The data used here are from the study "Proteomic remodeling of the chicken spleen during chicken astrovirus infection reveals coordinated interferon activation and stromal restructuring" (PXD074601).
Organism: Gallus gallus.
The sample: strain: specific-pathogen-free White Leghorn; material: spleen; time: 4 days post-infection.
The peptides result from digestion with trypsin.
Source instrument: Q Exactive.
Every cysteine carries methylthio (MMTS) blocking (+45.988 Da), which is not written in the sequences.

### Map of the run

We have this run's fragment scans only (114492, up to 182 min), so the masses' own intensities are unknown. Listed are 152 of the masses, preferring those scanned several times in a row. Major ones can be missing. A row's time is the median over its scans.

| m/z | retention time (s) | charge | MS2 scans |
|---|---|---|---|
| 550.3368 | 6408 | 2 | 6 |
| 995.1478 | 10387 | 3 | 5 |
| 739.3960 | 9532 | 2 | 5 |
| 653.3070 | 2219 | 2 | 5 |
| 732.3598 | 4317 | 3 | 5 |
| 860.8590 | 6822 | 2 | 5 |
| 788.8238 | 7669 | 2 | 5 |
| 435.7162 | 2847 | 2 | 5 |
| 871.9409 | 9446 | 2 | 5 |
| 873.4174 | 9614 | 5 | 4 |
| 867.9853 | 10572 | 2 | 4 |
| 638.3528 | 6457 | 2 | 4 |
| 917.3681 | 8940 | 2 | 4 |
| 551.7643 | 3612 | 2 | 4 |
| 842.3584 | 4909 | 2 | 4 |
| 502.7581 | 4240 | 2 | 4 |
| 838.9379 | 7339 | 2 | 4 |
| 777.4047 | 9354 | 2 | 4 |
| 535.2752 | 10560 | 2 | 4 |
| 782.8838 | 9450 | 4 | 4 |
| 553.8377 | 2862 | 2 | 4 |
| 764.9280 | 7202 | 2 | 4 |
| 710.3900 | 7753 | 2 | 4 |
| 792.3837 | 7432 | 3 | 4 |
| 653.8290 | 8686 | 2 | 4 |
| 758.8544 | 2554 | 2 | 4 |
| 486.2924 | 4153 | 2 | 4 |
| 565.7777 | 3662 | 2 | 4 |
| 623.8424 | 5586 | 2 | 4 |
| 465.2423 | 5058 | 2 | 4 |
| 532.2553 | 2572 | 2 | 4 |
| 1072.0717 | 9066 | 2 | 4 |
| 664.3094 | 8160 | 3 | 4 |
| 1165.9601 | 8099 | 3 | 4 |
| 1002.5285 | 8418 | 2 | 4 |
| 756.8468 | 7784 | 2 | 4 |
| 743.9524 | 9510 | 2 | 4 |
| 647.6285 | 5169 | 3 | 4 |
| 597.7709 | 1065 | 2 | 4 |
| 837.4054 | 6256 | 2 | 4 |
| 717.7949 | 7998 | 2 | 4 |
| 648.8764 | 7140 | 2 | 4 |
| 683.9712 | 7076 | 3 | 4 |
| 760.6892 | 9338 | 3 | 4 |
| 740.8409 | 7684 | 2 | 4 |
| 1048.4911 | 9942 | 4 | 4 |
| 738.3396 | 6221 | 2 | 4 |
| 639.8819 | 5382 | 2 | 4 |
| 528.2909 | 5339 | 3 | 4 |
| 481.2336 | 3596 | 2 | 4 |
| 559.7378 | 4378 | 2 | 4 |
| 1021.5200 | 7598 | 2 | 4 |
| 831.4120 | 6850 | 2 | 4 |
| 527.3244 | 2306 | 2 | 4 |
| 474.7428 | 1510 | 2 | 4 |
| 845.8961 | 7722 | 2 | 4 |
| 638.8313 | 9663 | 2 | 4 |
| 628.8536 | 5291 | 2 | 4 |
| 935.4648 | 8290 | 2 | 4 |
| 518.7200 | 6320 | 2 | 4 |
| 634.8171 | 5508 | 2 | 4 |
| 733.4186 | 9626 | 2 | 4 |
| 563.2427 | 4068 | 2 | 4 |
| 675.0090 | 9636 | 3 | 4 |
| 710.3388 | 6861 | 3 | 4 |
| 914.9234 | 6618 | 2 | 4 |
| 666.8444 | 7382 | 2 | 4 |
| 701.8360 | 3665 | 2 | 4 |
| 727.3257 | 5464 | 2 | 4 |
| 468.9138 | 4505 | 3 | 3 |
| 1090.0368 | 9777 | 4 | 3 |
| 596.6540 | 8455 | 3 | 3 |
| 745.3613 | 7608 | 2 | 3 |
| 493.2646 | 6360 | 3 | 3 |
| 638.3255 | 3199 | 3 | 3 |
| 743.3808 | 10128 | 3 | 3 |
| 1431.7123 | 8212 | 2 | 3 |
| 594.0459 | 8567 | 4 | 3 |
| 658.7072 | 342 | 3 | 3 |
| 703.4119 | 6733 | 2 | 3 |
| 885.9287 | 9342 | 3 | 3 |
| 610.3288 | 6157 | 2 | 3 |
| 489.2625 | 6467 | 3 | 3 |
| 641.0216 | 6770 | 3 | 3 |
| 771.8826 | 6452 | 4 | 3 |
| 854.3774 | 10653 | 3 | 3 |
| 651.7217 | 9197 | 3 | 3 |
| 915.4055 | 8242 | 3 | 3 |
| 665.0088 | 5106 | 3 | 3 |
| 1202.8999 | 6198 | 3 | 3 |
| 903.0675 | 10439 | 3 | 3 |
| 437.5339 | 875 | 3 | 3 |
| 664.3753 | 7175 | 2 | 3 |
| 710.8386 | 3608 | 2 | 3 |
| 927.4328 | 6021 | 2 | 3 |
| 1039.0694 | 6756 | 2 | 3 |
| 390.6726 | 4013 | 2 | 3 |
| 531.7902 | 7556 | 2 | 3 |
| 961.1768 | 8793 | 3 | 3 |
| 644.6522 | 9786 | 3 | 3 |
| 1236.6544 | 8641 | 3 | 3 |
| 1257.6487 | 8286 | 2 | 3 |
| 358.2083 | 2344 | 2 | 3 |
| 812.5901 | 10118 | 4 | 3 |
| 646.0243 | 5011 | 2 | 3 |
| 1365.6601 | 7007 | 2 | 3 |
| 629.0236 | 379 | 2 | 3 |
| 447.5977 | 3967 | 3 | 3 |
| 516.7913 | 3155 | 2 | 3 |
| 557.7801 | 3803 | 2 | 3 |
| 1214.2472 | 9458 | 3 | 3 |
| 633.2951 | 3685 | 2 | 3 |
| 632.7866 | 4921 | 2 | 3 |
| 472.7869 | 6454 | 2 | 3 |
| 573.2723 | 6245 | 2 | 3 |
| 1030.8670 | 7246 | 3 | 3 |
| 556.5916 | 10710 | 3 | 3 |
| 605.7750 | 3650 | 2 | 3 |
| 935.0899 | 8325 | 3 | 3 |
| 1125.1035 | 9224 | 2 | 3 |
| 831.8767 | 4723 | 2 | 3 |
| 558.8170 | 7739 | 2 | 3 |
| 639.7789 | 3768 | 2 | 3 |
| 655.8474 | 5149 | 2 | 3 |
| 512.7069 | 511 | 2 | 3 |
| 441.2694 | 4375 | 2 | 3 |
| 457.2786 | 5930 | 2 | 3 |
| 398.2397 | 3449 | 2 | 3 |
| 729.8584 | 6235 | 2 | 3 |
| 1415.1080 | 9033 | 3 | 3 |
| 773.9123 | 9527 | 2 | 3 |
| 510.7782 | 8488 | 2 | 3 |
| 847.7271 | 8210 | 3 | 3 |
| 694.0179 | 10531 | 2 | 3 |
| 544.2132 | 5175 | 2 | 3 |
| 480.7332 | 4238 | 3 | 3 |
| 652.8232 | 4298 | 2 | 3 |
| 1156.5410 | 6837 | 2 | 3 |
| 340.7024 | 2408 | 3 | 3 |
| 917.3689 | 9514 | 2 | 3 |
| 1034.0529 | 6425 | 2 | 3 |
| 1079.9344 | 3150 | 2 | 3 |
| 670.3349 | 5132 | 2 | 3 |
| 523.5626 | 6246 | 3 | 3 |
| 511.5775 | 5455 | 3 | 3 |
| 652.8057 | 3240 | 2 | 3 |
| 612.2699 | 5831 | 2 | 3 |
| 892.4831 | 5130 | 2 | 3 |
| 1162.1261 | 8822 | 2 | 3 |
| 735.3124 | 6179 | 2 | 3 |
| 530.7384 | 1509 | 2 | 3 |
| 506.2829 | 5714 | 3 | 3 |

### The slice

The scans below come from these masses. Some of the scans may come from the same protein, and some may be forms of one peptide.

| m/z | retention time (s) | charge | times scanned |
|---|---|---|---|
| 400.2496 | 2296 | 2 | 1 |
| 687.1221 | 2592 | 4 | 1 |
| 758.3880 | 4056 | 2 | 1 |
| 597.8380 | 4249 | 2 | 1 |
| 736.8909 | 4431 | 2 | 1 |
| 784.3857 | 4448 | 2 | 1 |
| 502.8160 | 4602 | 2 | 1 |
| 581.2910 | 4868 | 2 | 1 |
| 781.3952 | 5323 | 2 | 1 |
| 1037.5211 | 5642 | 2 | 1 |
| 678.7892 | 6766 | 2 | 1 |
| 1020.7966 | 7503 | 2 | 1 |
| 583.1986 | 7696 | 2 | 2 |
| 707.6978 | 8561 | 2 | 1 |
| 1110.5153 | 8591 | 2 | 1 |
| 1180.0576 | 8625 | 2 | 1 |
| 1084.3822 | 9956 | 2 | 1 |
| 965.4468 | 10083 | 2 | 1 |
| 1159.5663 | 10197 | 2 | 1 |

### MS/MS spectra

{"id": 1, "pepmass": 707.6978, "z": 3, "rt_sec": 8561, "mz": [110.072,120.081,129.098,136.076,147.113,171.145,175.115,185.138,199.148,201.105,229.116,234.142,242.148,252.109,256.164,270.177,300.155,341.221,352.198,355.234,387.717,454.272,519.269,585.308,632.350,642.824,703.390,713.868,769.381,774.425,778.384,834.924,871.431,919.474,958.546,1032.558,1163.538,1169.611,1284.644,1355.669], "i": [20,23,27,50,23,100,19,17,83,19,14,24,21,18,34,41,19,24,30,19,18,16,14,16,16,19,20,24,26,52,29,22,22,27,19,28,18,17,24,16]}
Shortlist:
1. HNPGLIAALAYETANFYQK, almost certain
Fragment assignments:
110.072 imm H
120.081 imm F
136.076 imm Y
147.113 y1
252.109 b2
256.164 internal IAA
352.198 b7++
355.234 internal GLIA
387.717 b8++
519.269 b5
585.308 y4
632.350 b6
703.390 b7
774.425 b8
871.431 y7
958.546 b10
1163.538 y9

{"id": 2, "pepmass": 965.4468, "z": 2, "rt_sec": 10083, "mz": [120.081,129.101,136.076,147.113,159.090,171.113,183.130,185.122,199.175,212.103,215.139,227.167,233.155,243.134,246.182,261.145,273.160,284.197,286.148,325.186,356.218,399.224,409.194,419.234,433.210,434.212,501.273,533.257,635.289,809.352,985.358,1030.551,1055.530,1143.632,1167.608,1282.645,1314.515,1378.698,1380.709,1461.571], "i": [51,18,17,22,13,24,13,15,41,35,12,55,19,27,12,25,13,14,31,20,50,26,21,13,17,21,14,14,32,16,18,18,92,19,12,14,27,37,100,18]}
Shortlist:
1. LLELFTDLSCNPEMMK, highly likely
Fragment assignments:
120.081 imm F
129.101 y1-H2O
147.113 y1
356.218 b3
409.194 y3
635.289 y5
985.358 y8
1314.515 y11
1461.571 y12

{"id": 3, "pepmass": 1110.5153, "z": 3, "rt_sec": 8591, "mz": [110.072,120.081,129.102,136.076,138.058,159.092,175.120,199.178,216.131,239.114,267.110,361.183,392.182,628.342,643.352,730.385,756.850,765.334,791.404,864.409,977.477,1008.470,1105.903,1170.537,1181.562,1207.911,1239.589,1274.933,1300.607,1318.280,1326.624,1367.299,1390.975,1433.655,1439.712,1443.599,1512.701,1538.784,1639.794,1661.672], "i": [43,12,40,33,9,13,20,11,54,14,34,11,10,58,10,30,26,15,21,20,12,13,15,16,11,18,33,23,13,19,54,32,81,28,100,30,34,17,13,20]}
Shortlist:
1. LISKPVASDSTYFAWCPDGEHIVTATCAPR selected as M+2, highly likely
Fragment assignments:
110.072 imm H
120.081 imm F
136.076 imm Y
159.092 imm W
175.120 y1
199.178 a2
756.850 y14++
765.334 y7
864.409 y8
977.477 y9
1300.607 y12
1443.599 y26++
1512.701 y14
1661.672 y15

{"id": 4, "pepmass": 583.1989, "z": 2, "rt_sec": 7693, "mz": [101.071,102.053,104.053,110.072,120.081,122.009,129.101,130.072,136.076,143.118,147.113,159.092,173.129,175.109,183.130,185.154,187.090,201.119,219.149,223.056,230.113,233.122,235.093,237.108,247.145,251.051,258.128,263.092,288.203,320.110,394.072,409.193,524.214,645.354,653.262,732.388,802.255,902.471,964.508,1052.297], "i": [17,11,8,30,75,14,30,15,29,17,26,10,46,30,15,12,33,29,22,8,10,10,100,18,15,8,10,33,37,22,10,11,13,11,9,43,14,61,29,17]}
Shortlist:
1. LCTCEDCLK, almost certain
Fragment assignments:
102.053 imm E
129.101 y1-H2O
147.113 y1
235.093 a2
263.092 b2
394.072 internal CED
409.193 y3
524.214 y4
653.262 y5
802.255 y6
1052.297 y8

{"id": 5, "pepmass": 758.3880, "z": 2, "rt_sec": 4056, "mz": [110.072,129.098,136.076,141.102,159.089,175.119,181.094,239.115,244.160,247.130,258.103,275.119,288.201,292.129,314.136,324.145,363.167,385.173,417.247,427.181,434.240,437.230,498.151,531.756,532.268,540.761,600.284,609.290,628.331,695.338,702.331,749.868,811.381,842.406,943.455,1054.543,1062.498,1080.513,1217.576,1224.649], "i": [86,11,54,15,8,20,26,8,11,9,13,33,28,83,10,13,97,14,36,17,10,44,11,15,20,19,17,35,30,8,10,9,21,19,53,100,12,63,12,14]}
Shortlist:
1. YQAVPSELPSAEPK, about even
Fragment assignments:
136.076 imm Y
292.129 b2
314.136 internal PSE
363.167 b3
385.173 internal PSAE
628.331 y6
1054.543 y10
1224.649 y12

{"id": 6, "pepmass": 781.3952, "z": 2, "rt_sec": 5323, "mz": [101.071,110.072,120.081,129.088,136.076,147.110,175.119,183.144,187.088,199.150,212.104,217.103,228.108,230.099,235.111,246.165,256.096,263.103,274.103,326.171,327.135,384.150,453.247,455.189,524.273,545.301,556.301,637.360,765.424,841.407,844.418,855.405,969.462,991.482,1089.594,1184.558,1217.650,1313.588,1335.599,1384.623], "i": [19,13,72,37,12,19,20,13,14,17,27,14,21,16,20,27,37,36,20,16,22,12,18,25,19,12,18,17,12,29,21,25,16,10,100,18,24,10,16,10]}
Shortlist:
1. DGTAGAPNLQLYDVK, highly likely
Fragment assignments:
101.071 imm Q
136.076 imm Y
256.096 b3-H2O
274.103 b3
384.150 b5-H2O
453.247 internal PNLQ
455.189 b6-H2O
524.273 y4
545.301 y9++
637.360 y5
1089.594 y9
1184.558 b12-NH3
1217.650 y11

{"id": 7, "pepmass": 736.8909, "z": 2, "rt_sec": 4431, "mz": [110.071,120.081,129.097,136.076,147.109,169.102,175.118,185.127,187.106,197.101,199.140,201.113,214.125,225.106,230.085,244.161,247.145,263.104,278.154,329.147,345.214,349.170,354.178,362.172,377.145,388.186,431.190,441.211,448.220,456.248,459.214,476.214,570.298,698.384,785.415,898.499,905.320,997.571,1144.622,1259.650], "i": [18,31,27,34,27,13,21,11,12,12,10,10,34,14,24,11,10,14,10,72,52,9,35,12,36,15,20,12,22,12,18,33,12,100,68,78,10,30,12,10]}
Shortlist:
1. VNDFVLSPGAQPTK, almost certain
Fragment assignments:
120.081 imm F
247.145 internal FV
263.104 internal DF
329.147 b3
345.214 y3
354.178 internal PGAQ
362.172 internal DFV
377.145 internal NDF
448.220 a4
456.248 y4-NH3
476.214 b4
698.384 y7
785.415 y8
898.499 y9
997.571 y10

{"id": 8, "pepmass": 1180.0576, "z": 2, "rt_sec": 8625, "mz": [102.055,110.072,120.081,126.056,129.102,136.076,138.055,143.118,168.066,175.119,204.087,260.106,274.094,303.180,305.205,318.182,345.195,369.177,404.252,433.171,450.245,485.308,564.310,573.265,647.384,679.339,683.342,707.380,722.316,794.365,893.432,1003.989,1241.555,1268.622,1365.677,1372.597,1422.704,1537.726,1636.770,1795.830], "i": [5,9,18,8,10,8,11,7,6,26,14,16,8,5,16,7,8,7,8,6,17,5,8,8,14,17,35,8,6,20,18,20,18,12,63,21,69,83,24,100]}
Shortlist:
1. GSEGLFMVN[+0.9840]GPPSFTESAVFQR selected as M+1, highly likely
Fragment assignments:
102.055 imm E
120.081 imm F
175.119 y1
303.180 y2
318.182 internal GLF
369.177 internal VN[+0.9840]GP
450.245 y3
573.265 b6-H2O
683.342 y12++
707.380 y6
722.316 b7
1268.622 y11
1365.677 y12
1422.704 y13
1537.726 y14

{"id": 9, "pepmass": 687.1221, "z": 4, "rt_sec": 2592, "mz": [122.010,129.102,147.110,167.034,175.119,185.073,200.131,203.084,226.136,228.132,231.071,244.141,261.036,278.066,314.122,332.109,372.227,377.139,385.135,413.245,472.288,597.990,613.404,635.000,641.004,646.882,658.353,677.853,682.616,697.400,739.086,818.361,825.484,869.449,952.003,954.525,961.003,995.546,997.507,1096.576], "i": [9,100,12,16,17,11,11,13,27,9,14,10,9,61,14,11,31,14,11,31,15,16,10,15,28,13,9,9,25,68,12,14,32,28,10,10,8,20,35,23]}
Shortlist:
1. DDTAKPKPDEEVKPLKEPDIKPQK, highly likely
Fragment assignments:
129.102 y1-H2O
147.110 y1
332.109 b3
372.227 y3
385.135 b4-H2O
413.245 y7++
597.990 b16+++
613.404 y5
641.004 b17+++
646.882 y11++
682.616 parent-H2O++++
739.086 y19+++
825.484 y7
952.003 b17-H2O++
954.525 y8
961.003 b17++
995.546 y17++

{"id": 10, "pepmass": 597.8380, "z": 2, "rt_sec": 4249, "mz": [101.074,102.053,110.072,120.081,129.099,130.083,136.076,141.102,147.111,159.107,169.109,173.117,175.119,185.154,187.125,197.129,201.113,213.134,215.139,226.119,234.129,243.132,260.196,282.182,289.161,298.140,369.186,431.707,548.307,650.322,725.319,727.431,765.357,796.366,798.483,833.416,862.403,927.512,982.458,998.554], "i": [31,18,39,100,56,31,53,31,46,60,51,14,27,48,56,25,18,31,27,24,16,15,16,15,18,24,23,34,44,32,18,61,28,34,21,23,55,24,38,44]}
Shortlist:
1. VPAEAPQLELK, almost certain
Fragment assignments:
147.111 y1
197.129 b2
260.196 y2
298.140 internal PAE
548.307 y10++
727.431 y6
798.483 y7
927.512 y8
998.554 y9

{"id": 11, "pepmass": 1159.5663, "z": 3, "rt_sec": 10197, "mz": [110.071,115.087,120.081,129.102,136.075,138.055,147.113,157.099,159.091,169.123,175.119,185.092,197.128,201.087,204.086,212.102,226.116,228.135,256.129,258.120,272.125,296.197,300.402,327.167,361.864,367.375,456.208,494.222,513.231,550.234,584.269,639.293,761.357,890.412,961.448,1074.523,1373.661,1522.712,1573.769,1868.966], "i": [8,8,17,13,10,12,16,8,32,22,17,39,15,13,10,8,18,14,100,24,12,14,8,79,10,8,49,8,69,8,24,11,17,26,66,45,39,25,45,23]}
Shortlist:
1. [+42.0106]-AAAAEGAGPGGGGGGAGAAEEPVVSLAEVLAENEELEK, highly likely
Fragment assignments:
129.102 y1-H2O
147.113 y1
157.099 a2
185.092 b2
197.128 internal PV
201.087 internal AE
212.102 internal GPG
228.135 a3
256.129 b3
272.125 internal AAE
296.197 internal PVV
327.167 b4
456.208 b5
513.231 b6
584.269 b7
761.357 y6
890.412 y7
961.448 y8
1074.523 y9
1373.661 y12
1868.966 y17

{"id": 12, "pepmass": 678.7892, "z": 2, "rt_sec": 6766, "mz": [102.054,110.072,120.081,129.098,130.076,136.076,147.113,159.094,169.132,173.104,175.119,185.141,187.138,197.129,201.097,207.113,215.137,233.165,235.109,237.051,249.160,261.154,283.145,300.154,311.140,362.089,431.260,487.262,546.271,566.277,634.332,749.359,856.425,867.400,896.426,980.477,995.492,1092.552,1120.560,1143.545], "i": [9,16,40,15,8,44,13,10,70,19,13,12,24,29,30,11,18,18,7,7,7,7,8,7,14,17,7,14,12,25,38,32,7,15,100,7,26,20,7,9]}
Shortlist:
1. CDPVFDFGTGPR, almost certain
Fragment assignments:
120.081 imm F
175.119 y1
487.262 y5
634.332 y6
749.359 y7
896.426 y8
995.492 y9
1092.552 y10

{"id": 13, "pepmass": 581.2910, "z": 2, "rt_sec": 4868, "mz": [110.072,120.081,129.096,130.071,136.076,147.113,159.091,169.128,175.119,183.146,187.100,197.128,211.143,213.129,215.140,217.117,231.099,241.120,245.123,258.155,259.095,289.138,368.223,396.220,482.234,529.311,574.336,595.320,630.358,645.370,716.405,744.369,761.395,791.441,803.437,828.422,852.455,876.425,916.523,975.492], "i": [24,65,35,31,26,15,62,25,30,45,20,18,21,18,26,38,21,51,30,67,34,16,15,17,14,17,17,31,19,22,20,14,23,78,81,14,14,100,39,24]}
Shortlist:
1. WVDMTGSPIR, almost certain
Fragment assignments:
159.091 imm W
175.119 y1
529.311 y5
630.358 y6
744.369 y7-NH3
761.395 y7
876.425 y8
975.492 y9

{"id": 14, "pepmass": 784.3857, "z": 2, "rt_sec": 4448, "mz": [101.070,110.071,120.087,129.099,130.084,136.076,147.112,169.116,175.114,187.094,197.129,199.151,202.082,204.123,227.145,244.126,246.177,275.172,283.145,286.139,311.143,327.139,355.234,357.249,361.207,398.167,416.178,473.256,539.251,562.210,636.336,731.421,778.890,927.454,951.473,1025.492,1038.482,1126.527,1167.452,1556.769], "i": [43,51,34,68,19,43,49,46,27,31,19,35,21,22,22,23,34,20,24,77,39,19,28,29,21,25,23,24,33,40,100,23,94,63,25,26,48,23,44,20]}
Shortlist:
1. ADQTLSSLDPTYAGK selected as M+1, more likely than not
Fragment assignments:
101.070 imm Q
130.084 y1-NH3
136.076 imm Y
147.112 y1
275.172 y3
398.167 b4-H2O
416.178 b4
636.336 y6
951.473 y9

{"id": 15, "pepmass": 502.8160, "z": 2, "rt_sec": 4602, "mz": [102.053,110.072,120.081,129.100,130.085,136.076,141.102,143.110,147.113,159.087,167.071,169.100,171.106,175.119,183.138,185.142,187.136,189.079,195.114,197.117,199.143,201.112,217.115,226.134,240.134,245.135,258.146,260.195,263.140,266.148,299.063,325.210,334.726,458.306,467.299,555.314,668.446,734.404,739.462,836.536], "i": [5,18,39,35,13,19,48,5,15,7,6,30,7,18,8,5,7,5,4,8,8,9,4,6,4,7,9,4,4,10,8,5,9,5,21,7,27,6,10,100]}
Shortlist:
1. APPAPLLAVR, almost certain
Fragment assignments:
141.102 a2
175.119 y1
195.114 internal PP
266.148 b3
334.726 y6++
458.306 y4
467.299 y9++
668.446 y6
836.536 y8

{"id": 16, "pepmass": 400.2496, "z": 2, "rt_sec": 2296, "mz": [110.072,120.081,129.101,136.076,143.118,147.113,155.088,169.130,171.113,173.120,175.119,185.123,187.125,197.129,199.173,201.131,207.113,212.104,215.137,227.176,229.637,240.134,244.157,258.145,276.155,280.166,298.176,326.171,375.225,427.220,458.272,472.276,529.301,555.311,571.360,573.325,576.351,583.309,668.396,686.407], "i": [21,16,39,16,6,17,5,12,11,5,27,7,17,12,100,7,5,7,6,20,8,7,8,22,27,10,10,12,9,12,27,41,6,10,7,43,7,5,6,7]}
Shortlist:
1. LITPVEK, almost certain
Fragment assignments:
129.101 y1-H2O
147.113 y1
227.176 b2
258.145 y2-H2O
276.155 y2
280.166 internal TPV-H2O
298.176 internal TPV
326.171 internal PVE
375.225 y3
427.220 internal TPVE
472.276 y4
555.311 y5-H2O
573.325 y5
668.396 y6-H2O
686.407 y6

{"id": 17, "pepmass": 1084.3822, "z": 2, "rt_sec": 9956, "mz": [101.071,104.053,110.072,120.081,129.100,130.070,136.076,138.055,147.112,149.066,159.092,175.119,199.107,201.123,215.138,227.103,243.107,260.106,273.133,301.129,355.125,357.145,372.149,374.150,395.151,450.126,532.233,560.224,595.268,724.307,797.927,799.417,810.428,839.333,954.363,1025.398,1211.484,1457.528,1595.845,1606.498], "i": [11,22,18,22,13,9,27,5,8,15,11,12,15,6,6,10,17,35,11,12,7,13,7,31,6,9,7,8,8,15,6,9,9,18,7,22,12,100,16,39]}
Shortlist:
1. MQNWCPCWADDESICAR selected as M+2, almost certain
Fragment assignments:
101.071 imm Q
104.053 imm M
159.092 imm W
175.119 y1
201.123 internal SI
243.107 internal QN
260.106 b2
273.133 internal NW-CO
301.129 internal NW
374.150 b3
395.151 y3
450.126 internal NWC
532.233 a4
560.224 b4
595.268 y5
724.307 y6
839.333 y7
954.363 y8
1025.398 y9
1211.484 y10
1457.528 y12
1606.498 y13

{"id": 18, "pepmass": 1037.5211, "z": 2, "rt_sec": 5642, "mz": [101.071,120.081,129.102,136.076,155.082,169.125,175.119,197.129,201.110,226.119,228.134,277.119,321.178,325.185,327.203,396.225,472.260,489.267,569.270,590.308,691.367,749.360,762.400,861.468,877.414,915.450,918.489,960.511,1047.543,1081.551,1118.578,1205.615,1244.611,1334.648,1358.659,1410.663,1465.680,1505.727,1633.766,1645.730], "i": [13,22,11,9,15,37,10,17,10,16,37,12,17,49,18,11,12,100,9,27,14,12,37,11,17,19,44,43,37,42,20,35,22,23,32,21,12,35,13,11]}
Shortlist:
1. ATAPVQFNYYGVATTPASSK selected as M+1, almost certain
Fragment assignments:
101.071 imm Q
120.081 imm F
129.102 y1-H2O
136.076 imm Y
155.082 b2-H2O
197.129 internal PV
226.119 b3-H2O
228.134 internal VQ
321.178 y3
325.185 internal PVQ
396.225 internal APVQ
489.267 y5
590.308 y6
691.367 y7
749.360 internal PVQFNY
762.400 y8
861.468 y9
915.450 y17++
918.489 y10
1081.551 y11
1244.611 y12
1358.659 y13
1505.727 y14

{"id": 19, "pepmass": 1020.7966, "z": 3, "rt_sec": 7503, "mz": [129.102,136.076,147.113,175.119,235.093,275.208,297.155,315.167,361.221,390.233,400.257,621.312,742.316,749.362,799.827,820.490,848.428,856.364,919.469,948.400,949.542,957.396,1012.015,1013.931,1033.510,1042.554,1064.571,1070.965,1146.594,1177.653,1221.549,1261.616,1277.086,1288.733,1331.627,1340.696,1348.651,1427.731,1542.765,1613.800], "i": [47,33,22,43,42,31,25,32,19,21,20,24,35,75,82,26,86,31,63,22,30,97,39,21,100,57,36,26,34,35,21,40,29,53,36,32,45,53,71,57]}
Shortlist: not identified
A peptide near this m/z would explain some peaks: LGGSLADSYLDEGFLLDKK [z=2] - y1 147.113, y2 275.208, b4 315.167, y3 390.233, y7 820.490, y10 1177.653, y13 1542.765, y14 1613.800

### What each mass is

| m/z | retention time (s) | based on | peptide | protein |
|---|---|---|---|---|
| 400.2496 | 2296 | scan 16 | LITPVEK | BROX |
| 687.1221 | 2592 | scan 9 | DDTAKPKPDEEVKPLKEPDIKPQK | BROX |
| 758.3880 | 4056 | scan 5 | YQAVPSELPSAEPK (uncertain) | EIF2A, if the peptide is right |
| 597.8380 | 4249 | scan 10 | VPAEAPQLELK | BROX |
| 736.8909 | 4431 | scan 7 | VNDFVLSPGAQPTK | EIF2A |
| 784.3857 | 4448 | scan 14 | ADQTLSSLDPTYAGK selected as M+1 (uncertain) | BROX, if the peptide is right |
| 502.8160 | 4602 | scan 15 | APPAPLLAVR | EIF2A |
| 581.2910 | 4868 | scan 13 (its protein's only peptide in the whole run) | WVDMTGSPIR | CLEC3B (rests on one peptide) |
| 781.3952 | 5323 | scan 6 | DGTAGAPNLQLYDVK | EIF2A |
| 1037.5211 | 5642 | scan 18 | ATAPVQFNYYGVATTPASSK selected as M+1 | BROX |
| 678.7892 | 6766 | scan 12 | CDPVFDFGTGPR | EIF2A |
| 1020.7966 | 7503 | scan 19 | unknown | - |
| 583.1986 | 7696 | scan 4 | LCTCEDCLK | UBR7 |
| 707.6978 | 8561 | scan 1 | HNPGLIAALAYETANFYQK | BROX |
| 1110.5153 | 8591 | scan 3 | LISKPVASDSTYFAWCPDGEHIVTATCAPR selected as M+2 | EIF2A |
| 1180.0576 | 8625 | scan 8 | GSEGLFMVN[+0.9840]GPPSFTESAVFQR selected as M+1 | EIF2A |
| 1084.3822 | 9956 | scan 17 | MQNWCPCWADDESICAR selected as M+2 | EIF2A |
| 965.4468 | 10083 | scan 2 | LLELFTDLSCNPEMMK | BROX |
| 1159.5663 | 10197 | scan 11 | [+42.0106]-AAAAEGAGPGGGGGGAGAAEEPVVSLAEVLAENEELEK | UBR7 |

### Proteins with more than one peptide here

- Scans 1, 2, 9, 10, 16 and 18: 6 peptides of BRO1 domain-containing protein BROX (BROX, E1BY06). These scans cover residues 12-31, 43-58, 165-171, 204-222, 335-345 and 381-404 of its 411 residues. Scan 14 may belong here too.
- Scans 3, 6, 7, 8, 12, 15 and 17: 7 peptides of Eukaryotic translation initiation factor 2A (EIF2A, Q5ZKC1). These scans cover residues 2-33, 101-115, 128-144, 170-183, 306-317 and 351-380 of its 586 residues. Scan 5 may belong here too.
- Scans 4 and 11: 2 peptides of Putative E3 ubiquitin-protein ligase UBR7 (UBR7, Q5ZMN4). These scans cover residues 2-39 and 306-314 of its 418 residues.